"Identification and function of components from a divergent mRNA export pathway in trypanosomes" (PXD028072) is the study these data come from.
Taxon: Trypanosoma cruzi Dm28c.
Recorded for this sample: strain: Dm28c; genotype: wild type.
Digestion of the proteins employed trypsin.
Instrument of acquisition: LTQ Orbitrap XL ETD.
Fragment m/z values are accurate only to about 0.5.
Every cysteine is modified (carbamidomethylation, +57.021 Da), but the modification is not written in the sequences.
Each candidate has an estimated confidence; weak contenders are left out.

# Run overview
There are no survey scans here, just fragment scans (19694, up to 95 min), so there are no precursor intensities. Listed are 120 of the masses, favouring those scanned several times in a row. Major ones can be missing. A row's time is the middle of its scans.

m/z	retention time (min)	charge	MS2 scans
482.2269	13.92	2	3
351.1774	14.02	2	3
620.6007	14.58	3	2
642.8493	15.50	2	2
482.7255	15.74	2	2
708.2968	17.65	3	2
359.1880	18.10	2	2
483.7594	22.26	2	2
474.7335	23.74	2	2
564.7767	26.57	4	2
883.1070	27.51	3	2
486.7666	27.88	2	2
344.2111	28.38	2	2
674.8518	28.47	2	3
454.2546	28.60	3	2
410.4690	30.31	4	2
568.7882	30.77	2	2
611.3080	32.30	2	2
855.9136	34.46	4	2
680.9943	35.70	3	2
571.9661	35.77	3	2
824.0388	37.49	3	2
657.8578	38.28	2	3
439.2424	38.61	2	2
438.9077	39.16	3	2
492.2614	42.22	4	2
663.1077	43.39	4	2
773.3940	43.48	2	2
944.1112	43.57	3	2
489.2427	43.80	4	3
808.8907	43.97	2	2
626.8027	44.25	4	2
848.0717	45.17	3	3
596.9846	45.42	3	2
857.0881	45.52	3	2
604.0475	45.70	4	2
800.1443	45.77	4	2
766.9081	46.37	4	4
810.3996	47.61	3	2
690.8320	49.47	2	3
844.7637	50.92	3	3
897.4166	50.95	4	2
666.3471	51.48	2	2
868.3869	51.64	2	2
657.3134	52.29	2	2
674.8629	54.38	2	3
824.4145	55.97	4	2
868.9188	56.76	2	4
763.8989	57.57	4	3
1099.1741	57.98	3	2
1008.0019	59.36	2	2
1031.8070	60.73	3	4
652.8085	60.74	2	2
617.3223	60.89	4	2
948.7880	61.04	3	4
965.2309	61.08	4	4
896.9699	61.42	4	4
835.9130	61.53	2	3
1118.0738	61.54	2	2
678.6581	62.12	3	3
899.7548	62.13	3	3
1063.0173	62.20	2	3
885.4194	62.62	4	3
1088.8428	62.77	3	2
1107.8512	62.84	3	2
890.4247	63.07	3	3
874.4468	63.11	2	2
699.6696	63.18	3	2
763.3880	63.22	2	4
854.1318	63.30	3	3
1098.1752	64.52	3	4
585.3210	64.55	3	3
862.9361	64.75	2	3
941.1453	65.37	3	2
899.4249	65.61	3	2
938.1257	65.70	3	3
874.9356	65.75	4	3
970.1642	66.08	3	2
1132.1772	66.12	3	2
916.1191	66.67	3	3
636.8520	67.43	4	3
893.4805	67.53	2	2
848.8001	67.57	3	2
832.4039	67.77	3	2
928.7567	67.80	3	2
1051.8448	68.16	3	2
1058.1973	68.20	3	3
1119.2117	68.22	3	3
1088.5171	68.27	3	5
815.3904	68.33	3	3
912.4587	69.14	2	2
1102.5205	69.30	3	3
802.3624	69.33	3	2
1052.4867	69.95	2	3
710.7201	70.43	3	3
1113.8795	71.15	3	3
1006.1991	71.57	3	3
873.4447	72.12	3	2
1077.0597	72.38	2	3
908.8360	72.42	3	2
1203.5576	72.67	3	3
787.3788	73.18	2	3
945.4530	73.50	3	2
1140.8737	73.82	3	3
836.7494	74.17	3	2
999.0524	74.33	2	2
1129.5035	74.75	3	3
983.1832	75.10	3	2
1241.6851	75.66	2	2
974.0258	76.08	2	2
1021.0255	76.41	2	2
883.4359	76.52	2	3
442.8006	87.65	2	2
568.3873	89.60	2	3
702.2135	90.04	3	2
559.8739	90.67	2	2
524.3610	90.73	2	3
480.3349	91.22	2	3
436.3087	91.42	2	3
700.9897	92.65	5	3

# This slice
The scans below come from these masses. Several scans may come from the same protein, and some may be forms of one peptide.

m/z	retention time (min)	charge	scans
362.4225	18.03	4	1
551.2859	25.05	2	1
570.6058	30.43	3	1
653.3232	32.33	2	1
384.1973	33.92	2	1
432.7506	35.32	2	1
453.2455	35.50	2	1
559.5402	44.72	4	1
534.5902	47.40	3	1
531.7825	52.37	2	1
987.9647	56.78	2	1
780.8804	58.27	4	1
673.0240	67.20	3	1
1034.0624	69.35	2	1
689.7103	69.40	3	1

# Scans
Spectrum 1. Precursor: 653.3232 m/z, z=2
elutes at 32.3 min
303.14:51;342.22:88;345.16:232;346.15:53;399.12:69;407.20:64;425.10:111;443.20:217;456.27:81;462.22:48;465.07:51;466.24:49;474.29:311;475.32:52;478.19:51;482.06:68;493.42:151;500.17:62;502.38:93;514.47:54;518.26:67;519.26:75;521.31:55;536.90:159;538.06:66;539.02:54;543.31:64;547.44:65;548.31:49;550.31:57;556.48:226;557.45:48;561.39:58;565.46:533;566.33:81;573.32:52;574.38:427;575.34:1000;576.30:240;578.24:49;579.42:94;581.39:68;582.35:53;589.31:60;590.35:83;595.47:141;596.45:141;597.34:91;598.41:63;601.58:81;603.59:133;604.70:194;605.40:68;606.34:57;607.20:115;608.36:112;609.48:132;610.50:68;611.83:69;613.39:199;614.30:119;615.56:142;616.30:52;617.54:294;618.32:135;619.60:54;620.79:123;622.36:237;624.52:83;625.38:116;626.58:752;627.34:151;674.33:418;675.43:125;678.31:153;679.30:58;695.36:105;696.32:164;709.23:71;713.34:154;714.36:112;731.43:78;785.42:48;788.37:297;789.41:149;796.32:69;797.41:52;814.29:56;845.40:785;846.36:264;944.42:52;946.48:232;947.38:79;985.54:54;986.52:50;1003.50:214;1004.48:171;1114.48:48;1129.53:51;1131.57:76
Proposed peptide: GTGSGTGNVTEGLR (0.99)
Marked peaks: 345.16 is y3 +GLR, 474.29 is y4 +E, 575.34 is y5 +T, 674.33 is y6 +V, 788.37 is y7 +N, 845.40 is y8 +G, 946.48 is y9 +T, 1003.50 is y10 +G, 502.38 is y10 2+, 574.38 is y12 2+ +GS, 303.14 is b4, 518.26 is b7 +GTG, 731.43 is b9 +NV, 1131.57 is b13, 456.27 is y4-H2O, 985.54 is y10-H2O, 1129.53 is y12-H2O, 565.46 is y12-H2O 2+, 443.20 is b6-H2O, 500.17 is b7-H2O, 713.34 is b9-H2O, 814.29 is b10-H2O, 944.42 is b11-NH3, 1114.48 is b13-NH3, 475.32 is y4 isotope, 576.30 is y5 isotope, 675.43 is y6 isotope, 789.41 is y7 isotope, 846.36 is y8 isotope, 947.38 is y9 isotope, 1004.48 is y10 isotope

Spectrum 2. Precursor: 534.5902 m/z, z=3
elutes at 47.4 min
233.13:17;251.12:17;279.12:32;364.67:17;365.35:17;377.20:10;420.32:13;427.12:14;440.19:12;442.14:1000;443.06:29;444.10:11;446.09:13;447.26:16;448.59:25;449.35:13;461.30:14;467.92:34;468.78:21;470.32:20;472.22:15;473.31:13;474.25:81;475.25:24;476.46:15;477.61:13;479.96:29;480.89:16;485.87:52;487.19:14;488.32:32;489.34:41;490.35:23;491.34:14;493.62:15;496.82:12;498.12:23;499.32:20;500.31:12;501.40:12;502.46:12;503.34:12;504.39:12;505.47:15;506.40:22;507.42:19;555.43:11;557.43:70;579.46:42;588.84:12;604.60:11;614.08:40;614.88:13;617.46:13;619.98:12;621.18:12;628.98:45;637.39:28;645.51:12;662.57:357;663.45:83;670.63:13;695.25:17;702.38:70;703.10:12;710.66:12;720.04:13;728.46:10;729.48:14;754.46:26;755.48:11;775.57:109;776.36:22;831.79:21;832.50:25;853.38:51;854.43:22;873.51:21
Proposed peptide: YDPLGCPGLSHVMR (0.90)
Marked peaks: 557.43 is y10 2+, 614.08 is y11 2+ +L, 662.57 is y12 2+ +P, 442.14 is y12 3+, 279.12 is b2 +YD, 489.34 is b4 +PL, 474.25 is y13-H2O 3+

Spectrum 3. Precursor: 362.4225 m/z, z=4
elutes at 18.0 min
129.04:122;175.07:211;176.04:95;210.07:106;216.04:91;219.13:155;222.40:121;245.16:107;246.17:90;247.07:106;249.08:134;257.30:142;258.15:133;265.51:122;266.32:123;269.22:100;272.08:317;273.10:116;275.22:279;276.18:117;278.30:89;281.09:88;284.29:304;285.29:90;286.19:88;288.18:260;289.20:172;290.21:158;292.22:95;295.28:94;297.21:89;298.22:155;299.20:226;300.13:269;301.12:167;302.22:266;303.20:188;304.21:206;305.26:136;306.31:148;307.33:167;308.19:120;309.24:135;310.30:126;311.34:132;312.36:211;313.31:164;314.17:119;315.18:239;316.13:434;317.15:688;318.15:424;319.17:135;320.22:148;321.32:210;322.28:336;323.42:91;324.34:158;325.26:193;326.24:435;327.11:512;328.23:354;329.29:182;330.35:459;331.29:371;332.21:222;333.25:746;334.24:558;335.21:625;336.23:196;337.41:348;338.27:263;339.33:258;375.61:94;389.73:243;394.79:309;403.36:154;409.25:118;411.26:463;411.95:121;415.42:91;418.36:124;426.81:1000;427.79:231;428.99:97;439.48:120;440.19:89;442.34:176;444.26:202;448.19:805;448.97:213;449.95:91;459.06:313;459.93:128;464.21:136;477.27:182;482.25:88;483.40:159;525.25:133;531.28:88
Proposed peptide: no confident match

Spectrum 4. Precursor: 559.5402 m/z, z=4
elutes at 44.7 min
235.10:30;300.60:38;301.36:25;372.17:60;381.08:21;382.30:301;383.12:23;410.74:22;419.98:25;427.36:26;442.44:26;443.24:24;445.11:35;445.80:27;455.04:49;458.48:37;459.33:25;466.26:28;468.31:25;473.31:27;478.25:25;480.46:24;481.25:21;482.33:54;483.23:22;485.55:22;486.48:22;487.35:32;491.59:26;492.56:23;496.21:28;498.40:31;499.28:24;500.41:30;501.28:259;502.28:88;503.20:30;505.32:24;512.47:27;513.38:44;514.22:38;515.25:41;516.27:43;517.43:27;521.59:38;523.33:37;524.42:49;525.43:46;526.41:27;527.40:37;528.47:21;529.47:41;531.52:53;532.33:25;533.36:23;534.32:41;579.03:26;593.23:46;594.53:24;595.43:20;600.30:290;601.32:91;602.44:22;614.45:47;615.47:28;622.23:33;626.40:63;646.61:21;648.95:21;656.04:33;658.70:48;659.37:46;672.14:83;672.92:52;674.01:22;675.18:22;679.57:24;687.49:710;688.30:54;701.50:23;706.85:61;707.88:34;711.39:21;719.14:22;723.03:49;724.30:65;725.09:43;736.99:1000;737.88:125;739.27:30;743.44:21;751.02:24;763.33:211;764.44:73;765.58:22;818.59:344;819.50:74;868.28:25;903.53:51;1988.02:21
Proposed peptide: VVSHDLDGAHSVVGVYVEAGPK (0.98)
Marked peaks: 372.17 is y4, 501.28 is y5 +E, 600.30 is y6 +V, 763.33 is y7 +Y, 382.30 is y7 2+, 687.49 is b14 2+, 736.99 is b15 2+ +V, 818.59 is b16 2+ +Y, 502.28 is y5 isotope, 601.32 is y6 isotope, 764.44 is y7 isotope

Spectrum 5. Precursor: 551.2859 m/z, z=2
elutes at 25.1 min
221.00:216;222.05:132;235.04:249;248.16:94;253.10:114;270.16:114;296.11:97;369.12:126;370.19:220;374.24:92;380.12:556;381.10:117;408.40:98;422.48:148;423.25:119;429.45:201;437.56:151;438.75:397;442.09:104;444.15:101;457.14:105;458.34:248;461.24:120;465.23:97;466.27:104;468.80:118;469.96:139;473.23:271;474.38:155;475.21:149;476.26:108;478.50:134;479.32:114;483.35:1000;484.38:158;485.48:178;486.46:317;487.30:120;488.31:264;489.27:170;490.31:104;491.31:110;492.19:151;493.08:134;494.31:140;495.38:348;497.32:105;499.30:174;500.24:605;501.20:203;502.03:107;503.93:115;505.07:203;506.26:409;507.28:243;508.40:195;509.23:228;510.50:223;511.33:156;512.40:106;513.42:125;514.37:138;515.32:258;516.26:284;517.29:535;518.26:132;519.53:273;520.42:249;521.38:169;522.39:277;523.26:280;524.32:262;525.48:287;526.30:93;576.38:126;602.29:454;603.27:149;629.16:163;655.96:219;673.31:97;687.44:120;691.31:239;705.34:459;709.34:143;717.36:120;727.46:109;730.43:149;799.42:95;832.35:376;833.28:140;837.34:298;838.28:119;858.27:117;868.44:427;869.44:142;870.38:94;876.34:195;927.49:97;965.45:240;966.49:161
Proposed peptide: LRDDEVAAGR (0.99)
Marked peaks: 374.24 is y4, 473.23 is y5 +V, 602.29 is y6 +E, 717.36 is y7 +D, 832.35 is y8 +D, 270.16 is b2 +LR, 500.24 is b4 +DD, 629.16 is b5 +E, 799.42 is b7 +VA, 927.49 is b9 +AG, 253.10 is b2-NH3, 501.20 is b4 isotope, 603.27 is y6 isotope, 833.28 is y8 isotope

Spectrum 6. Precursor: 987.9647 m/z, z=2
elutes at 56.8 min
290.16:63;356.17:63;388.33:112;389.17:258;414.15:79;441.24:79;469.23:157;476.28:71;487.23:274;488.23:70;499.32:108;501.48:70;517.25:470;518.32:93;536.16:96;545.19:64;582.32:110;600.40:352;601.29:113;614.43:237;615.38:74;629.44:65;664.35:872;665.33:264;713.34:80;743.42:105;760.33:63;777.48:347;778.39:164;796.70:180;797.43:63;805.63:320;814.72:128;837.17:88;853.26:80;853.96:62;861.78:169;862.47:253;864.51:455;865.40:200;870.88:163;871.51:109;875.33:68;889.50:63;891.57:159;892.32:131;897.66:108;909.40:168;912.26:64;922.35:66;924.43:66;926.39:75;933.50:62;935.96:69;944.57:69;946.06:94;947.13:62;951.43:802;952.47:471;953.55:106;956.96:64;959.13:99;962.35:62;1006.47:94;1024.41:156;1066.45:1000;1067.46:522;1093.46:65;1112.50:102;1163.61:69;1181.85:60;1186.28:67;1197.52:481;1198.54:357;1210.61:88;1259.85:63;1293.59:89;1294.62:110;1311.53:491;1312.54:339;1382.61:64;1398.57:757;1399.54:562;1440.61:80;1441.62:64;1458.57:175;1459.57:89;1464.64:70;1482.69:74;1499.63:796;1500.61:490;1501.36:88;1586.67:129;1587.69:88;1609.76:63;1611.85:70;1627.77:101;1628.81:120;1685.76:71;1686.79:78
Proposed peptide: YAIQTSNMDSSLFQVDR (0.99)
Marked peaks: 290.16 is y2 +DR, 389.17 is y3 +V, 517.25 is y4 +Q, 664.35 is y5 +F, 777.48 is y6 +L, 864.51 is y7 +S, 951.43 is y8 +S, 1066.45 is y9 +D, 1197.52 is y10 +M, 1311.53 is y11 +N, 1398.57 is y12 +S, 1499.63 is y13 +T, 1627.77 is y14 +Q, 870.88 is y15 2+ +I, 909.40 is b8, 1024.41 is b9 +D, 1458.57 is b13, 1586.67 is b14 +Q, 1685.76 is b15 +V, 499.32 is y4-H2O, 933.50 is y8-H2O, 1482.69 is y13-NH3, 1609.76 is y14-H2O, 1006.47 is b9-H2O, 1093.46 is b10-H2O, 1440.61 is b13-H2O, 1293.59 is b12-H2O or y11-H2O, 1294.62 is b12-NH3 or y11-NH3, 518.32 is y4 isotope, 665.33 is y5 isotope, 865.40 is y7 isotope, 952.47 is y8 isotope, 1067.46 is y9 isotope, 1312.54 is y11 isotope, 1399.54 is y12 isotope, 1459.57 is b13 isotope, 1500.61 is y13 isotope, 1587.69 is b14 isotope, 1628.81 is y14 isotope, 1686.79 is b15 isotope

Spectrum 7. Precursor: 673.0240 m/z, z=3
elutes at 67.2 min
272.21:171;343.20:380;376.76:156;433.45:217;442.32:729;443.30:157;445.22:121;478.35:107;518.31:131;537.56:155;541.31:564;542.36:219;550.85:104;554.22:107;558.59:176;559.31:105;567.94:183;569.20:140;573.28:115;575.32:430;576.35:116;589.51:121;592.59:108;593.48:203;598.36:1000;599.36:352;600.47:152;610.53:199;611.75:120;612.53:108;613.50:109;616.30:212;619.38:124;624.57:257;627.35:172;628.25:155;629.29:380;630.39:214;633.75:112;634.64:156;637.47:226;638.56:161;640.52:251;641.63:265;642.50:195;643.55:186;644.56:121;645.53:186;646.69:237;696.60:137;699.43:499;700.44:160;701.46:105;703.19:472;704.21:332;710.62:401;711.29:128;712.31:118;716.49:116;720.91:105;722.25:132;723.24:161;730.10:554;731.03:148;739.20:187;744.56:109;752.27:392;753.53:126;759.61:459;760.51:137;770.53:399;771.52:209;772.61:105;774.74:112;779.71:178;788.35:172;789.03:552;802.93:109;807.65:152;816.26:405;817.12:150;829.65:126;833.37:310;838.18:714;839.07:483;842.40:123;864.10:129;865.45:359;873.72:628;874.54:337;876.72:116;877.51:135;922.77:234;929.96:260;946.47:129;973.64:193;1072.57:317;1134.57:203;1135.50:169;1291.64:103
Proposed peptide: DMWEKPFSIIATGVVAPR (0.99)
Marked peaks: 272.21 is y2 +PR, 343.20 is y3 +A, 442.32 is y4 +V, 541.31 is y5 +V, 598.36 is y6 +G, 699.43 is y7 +T, 770.53 is y8 +A, 1134.57 is b9, 567.94 is b9 2+, 624.57 is b10 2+ +I, 710.62 is b12 2+ +AT, 788.35 is b14 2+ +GV, 838.18 is b15 2+ +V, 873.72 is b16 2+ +A, 443.30 is y4 isotope, 599.36 is y6 isotope, 700.44 is y7 isotope, 771.52 is y8 isotope, 1135.50 is b9 isotope

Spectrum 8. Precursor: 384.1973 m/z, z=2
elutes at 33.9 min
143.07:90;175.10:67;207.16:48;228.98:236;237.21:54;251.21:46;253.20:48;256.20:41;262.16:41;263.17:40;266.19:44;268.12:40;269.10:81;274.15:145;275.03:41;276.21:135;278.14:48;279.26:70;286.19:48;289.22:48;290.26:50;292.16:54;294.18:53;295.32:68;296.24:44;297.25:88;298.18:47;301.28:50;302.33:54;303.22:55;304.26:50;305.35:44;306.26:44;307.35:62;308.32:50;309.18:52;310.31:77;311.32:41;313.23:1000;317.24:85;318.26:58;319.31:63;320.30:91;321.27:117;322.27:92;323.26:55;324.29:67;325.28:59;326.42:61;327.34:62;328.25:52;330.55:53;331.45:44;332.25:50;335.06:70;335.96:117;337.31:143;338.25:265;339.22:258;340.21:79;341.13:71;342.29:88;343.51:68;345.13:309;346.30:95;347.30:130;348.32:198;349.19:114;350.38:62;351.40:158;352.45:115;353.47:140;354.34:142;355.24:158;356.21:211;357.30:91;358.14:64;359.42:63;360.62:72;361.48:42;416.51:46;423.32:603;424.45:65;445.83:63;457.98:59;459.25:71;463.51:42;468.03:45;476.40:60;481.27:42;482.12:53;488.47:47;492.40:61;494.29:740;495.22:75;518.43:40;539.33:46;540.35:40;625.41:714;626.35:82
Proposed peptide: AAMAFTR (0.99)
Marked peaks: 175.10 is y1 +R, 276.21 is y2 +T, 423.32 is y3 +F, 494.29 is y4 +A, 625.41 is y5 +M, 313.23 is y5 2+, 143.07 is b2 +AA, 274.15 is b3 +M, 345.13 is b4 +A, 317.24 is a4, 424.45 is y3 isotope, 495.22 is y4 isotope, 626.35 is y5 isotope

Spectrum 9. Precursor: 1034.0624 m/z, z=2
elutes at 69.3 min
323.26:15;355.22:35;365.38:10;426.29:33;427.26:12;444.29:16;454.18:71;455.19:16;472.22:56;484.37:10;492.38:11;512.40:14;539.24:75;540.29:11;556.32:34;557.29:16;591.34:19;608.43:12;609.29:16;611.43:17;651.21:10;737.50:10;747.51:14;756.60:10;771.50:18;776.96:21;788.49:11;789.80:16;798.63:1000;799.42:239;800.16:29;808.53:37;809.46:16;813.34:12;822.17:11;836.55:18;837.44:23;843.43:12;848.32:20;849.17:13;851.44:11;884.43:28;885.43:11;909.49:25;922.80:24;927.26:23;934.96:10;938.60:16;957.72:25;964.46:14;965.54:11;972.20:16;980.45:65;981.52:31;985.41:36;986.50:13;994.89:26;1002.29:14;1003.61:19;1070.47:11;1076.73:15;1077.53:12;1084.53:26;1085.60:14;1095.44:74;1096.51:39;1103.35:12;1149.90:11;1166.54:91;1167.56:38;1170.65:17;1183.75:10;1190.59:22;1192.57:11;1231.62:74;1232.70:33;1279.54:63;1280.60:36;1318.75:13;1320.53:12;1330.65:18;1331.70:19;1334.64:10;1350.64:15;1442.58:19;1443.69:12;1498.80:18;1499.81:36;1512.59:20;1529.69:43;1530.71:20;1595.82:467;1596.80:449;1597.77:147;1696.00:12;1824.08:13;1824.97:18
Proposed peptide: TLSAVPPAVFVTGSTFTFPK (0.99)
Marked peaks: 884.43 is y8, 985.41 is y9 +T, 1084.53 is y10 +V, 1231.62 is y11 +F, 1595.82 is y15, 798.63 is y15 2+, 927.26 is y18 2+ +SAV, 472.22 is b5, 355.22 is b4-H2O, 454.18 is b5-H2O, 1166.54 is b12-NH3, 808.53 is a9, 455.19 is b5-H2O isotope, 885.43 is y8 isotope, 986.50 is y9 isotope, 1085.60 is y10 isotope, 1167.56 is b12-NH3 isotope, 1232.70 is y11 isotope, 1596.80 is y15 isotope

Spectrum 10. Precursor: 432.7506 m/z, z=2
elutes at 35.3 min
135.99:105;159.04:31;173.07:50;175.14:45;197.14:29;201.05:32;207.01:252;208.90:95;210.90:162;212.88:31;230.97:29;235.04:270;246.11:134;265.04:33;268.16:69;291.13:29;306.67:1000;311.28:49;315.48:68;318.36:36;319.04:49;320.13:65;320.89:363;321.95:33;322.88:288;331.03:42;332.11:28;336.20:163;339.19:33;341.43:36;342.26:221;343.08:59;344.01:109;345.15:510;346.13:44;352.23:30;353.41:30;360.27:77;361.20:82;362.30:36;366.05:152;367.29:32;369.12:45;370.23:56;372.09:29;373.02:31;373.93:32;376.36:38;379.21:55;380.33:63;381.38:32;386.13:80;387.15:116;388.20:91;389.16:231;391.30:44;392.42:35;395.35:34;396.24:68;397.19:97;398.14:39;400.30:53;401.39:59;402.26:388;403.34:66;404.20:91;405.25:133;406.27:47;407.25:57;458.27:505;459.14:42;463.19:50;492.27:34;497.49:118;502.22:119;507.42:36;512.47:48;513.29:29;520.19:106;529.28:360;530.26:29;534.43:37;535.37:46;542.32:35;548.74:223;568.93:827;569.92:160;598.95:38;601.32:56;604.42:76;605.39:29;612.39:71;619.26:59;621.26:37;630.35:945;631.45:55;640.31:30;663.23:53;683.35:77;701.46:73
Proposed peptide: YATALVAR (0.99)
Marked peaks: 175.14 is y1 +R, 246.11 is y2 +A, 345.15 is y3 +V, 458.27 is y4 +L, 529.28 is y5 +A, 630.35 is y6 +T, 701.46 is y7 +A, 235.04 is b2 +YA, 336.20 is b3 +T, 520.19 is b5 +AL, 619.26 is b6 +V, 683.35 is y7-H2O, 389.16 is b4-H2O, 502.22 is b5-H2O, 601.32 is b6-H2O, 207.01 is a2, 459.14 is y4 isotope, 530.26 is y5 isotope, 631.45 is y6 isotope

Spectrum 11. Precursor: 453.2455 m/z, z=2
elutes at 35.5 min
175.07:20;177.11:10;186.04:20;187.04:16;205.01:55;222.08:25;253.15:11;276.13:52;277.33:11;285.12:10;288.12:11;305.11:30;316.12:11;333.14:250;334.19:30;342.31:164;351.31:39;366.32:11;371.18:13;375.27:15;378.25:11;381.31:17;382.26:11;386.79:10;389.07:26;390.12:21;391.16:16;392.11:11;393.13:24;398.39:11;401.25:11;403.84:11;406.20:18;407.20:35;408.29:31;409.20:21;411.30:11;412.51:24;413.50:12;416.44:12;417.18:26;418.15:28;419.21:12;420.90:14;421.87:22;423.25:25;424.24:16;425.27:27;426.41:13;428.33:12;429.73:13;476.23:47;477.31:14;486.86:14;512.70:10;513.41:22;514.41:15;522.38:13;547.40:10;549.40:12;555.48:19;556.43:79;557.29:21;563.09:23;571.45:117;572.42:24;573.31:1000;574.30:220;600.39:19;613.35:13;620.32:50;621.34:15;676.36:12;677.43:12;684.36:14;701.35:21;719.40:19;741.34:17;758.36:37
Proposed peptide: FGQPSLTR (0.99)
Marked peaks: 175.07 is y1 +R, 276.13 is y2 +T, 389.07 is y3 +L, 476.23 is y4 +S, 573.31 is y5 +P, 701.35 is y6 +Q, 758.36 is y7 +G, 205.01 is b2 +FG, 333.14 is b3 +Q, 342.31 is y6-H2O 2+, 305.11 is a3, 477.31 is y4 isotope, 574.30 is y5 isotope

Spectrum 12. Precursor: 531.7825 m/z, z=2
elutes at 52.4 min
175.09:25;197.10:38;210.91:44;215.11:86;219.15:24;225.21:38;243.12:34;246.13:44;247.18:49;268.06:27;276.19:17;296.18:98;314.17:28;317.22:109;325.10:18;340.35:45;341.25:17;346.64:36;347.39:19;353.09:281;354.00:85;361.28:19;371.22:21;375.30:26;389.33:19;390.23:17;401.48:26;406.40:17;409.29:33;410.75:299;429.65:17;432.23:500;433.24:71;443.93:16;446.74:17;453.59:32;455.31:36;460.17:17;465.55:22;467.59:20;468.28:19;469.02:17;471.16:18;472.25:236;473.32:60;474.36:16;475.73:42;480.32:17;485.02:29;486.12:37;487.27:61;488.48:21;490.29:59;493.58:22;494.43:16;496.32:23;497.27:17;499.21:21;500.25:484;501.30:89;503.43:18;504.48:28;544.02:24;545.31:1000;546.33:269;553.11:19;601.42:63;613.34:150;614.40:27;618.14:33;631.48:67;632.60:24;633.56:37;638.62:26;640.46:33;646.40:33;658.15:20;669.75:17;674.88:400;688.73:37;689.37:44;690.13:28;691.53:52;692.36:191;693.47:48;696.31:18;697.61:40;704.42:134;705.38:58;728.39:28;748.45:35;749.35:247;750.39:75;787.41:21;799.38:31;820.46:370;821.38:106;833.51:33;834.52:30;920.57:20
Proposed peptide: EIAGFLDAAR (0.99)
Marked peaks: 175.09 is y1 +R, 246.13 is y2 +A, 317.22 is y3 +A, 432.23 is y4 +D, 545.31 is y5 +L, 692.36 is y6 +F, 749.35 is y7 +G, 820.46 is y8 +A, 410.75 is y8 2+, 243.12 is b2 +EI, 314.17 is b3 +A, 371.22 is b4 +G, 631.48 is b6 +FL, 225.21 is b2-H2O, 296.18 is b3-H2O, 353.09 is b4-H2O, 500.25 is b5-H2O, 613.34 is b6-H2O, 728.39 is b7-H2O, 799.38 is b8-H2O, 215.11 is a2, 490.29 is a5, 354.00 is b4-H2O isotope, 433.24 is y4 isotope, 501.30 is b5-H2O isotope, 546.33 is y5 isotope, 614.40 is b6-H2O isotope, 632.60 is b6 isotope, 693.47 is y6 isotope, 750.39 is y7 isotope, 821.38 is y8 isotope

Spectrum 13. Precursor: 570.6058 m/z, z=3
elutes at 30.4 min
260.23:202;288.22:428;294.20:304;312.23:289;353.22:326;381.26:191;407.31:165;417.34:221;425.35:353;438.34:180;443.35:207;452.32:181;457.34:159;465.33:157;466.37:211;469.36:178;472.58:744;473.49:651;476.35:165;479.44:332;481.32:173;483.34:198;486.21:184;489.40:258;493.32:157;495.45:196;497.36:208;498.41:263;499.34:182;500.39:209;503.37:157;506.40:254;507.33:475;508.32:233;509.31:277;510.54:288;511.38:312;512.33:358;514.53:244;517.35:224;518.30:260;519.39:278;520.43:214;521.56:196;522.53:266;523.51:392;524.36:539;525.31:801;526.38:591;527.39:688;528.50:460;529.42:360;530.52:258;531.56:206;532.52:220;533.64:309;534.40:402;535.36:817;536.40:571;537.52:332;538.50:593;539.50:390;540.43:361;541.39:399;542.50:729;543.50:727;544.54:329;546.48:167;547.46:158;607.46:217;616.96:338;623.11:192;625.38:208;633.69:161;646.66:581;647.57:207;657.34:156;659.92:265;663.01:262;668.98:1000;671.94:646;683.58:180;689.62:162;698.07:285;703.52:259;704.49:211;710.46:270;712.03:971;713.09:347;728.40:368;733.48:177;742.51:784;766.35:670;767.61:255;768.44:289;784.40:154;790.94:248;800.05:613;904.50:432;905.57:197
Proposed peptide: FRDTMDNQREELR (0.75); or anything else (0.25)
Marked peaks: 288.22 is y2 +LR, 417.34 is y3 +E, 546.48 is y4 +E, 646.66 is y10 2+, 766.35 is b6, 712.03 is b11 2+, 768.44 is b12 2+ +L

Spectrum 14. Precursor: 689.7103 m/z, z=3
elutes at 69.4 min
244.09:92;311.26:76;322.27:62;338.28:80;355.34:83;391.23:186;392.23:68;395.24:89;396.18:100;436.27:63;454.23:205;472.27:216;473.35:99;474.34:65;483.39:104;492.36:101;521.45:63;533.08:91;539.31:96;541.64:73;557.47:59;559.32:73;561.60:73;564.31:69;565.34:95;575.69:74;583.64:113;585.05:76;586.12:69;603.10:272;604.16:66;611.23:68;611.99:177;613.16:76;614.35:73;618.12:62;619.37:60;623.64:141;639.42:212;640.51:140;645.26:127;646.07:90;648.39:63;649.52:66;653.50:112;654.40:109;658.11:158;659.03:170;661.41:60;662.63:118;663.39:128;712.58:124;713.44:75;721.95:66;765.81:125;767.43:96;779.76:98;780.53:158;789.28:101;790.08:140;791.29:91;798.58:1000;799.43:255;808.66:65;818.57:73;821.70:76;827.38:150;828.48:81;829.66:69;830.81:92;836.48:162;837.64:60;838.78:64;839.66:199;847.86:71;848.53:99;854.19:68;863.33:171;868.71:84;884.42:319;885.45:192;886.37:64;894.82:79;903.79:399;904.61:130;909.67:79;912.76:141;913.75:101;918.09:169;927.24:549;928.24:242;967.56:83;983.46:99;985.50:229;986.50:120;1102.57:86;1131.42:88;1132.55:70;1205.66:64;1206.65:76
Same neutral mass as scan 9, at another charge and at about the same time. The peaks in common include scan 9's b5, y8, y9, y15 2+ and y18 2+.
Proposed peptide: TLSAVPPAVFVTGSTFTFPK (0.99)
Marked peaks: 244.09 is y2 +PK, 391.23 is y3 +F, 639.42 is y5 +FT, 827.38 is y7 +ST, 884.42 is y8 +G, 985.50 is y9 +T, 798.58 is y15 2+, 847.86 is y16 2+ +V, 927.24 is y18 2+ +SA, 472.27 is b5, 836.48 is b9, 912.76 is b18 2+, 454.23 is b5-H2O, 648.39 is b7-H2O, 818.57 is b9-H2O, 483.39 is b10-H2O 2+, 611.99 is b13-H2O 2+, 903.79 is b18-H2O 2+, 492.36 is y4 or b10 2+, 983.46 is b10 or y19 2+, 392.23 is y3 isotope, 828.48 is y7 isotope, 837.64 is b9 isotope, 885.45 is y8 isotope, 986.50 is y9 isotope

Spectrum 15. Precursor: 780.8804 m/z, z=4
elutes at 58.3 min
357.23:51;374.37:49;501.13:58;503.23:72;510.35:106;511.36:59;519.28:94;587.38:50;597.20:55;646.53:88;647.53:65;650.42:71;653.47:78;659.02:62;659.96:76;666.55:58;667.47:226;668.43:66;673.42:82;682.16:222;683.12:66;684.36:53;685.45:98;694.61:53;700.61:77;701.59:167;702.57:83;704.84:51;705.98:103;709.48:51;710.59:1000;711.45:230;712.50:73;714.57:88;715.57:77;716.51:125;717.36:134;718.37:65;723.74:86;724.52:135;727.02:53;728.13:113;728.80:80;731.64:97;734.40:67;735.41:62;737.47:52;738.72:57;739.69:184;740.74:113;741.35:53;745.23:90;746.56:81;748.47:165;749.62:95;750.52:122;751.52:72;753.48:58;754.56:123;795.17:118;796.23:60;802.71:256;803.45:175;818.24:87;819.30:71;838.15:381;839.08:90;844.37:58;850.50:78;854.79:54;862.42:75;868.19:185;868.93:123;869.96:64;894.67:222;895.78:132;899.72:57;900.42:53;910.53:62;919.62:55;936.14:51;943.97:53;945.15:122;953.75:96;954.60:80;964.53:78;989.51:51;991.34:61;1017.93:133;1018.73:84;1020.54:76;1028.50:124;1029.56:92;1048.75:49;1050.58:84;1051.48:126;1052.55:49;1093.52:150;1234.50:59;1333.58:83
Proposed peptide: NM[+15.9949]GTVPDMNEEVIAALGAPTFGRDEDVKK (0.85); or NMGTVPDM[+15.9949]NEEVIAALGAPTFGRDEDVKK (0.15)
The peaks do not settle the modification site.
Marked peaks under the best match: 374.37 is y3 +VKK, 1093.52 is y9, 646.53 is y11 2+ +PT, 710.59 is y13 2+ +GA, 802.71 is y15 2+ +AL, 838.15 is y16 2+ +A, 894.67 is y17 2+ +I, 943.97 is y18 2+ +V, 519.28 is b5, 862.42 is b8 +PDM, 1234.50 is b11 +NEE, 1333.58 is b12 +V, 795.17 is b15 2+ +IAA, 844.37 is b8-H2O, 750.52 is b14-H2O 2+

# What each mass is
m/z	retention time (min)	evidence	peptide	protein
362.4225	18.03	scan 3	not assigned	-
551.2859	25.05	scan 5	LRDDEVAAGR	Mitochondrial processing peptidase alpha subunit (V5BQ54)
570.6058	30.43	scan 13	FRDTMDNQREELR (uncertain)	Mitochondrial processing peptidase alpha subunit (V5BQ54), if the peptide is right
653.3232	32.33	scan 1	GTGSGTGNVTEGLR	Cell differentiation protein (V5BLQ5)
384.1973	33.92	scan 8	AAMAFTR	Mitochondrial processing peptidase alpha subunit (V5BQ54)
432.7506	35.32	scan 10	YATALVAR	Mitochondrial processing peptidase alpha subunit (V5BQ54)
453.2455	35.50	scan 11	FGQPSLTR	Mitochondrial processing peptidase alpha subunit (V5BQ54)
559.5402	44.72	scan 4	VVSHDLDGAHSVVGVYVEAGPK	Mitochondrial processing peptidase alpha subunit (V5BQ54)
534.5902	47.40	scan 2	YDPLGCPGLSHVMR	Mitochondrial processing peptidase alpha subunit (V5BQ54)
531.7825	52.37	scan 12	EIAGFLDAAR	Mitochondrial processing peptidase alpha subunit (V5BQ54)
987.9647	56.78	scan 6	YAIQTSNMDSSLFQVDR	Mitochondrial processing peptidase alpha subunit (V5BQ54)
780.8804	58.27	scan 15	NM[+15.9949]GTVPDMNEEVIAALGAPTFGRDEDVKK (site uncertain)	Mitochondrial processing peptidase alpha subunit (V5BQ54)
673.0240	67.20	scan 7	DMWEKPFSIIATGVVAPR	Mitochondrial processing peptidase alpha subunit (V5BQ54)
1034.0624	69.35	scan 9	TLSAVPPAVFVTGSTFTFPK	Mitochondrial processing peptidase alpha subunit (V5BQ54)
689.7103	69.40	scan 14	TLSAVPPAVFVTGSTFTFPK	Mitochondrial processing peptidase alpha subunit (V5BQ54)

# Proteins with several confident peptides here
- Scans 2, 4, 5, 6, 7, 8, 9, 10, 11, 12, 14 and 15: 11 peptides of Mitochondrial processing peptidase alpha subunit (TCDM_04657, V5BQ54). These scans cover residues 15-22, 50-102, 130-147, 284-320, 364-373, 380-389, 392-398 and 439-458 of its 464 residues. Scan 13 may belong here too.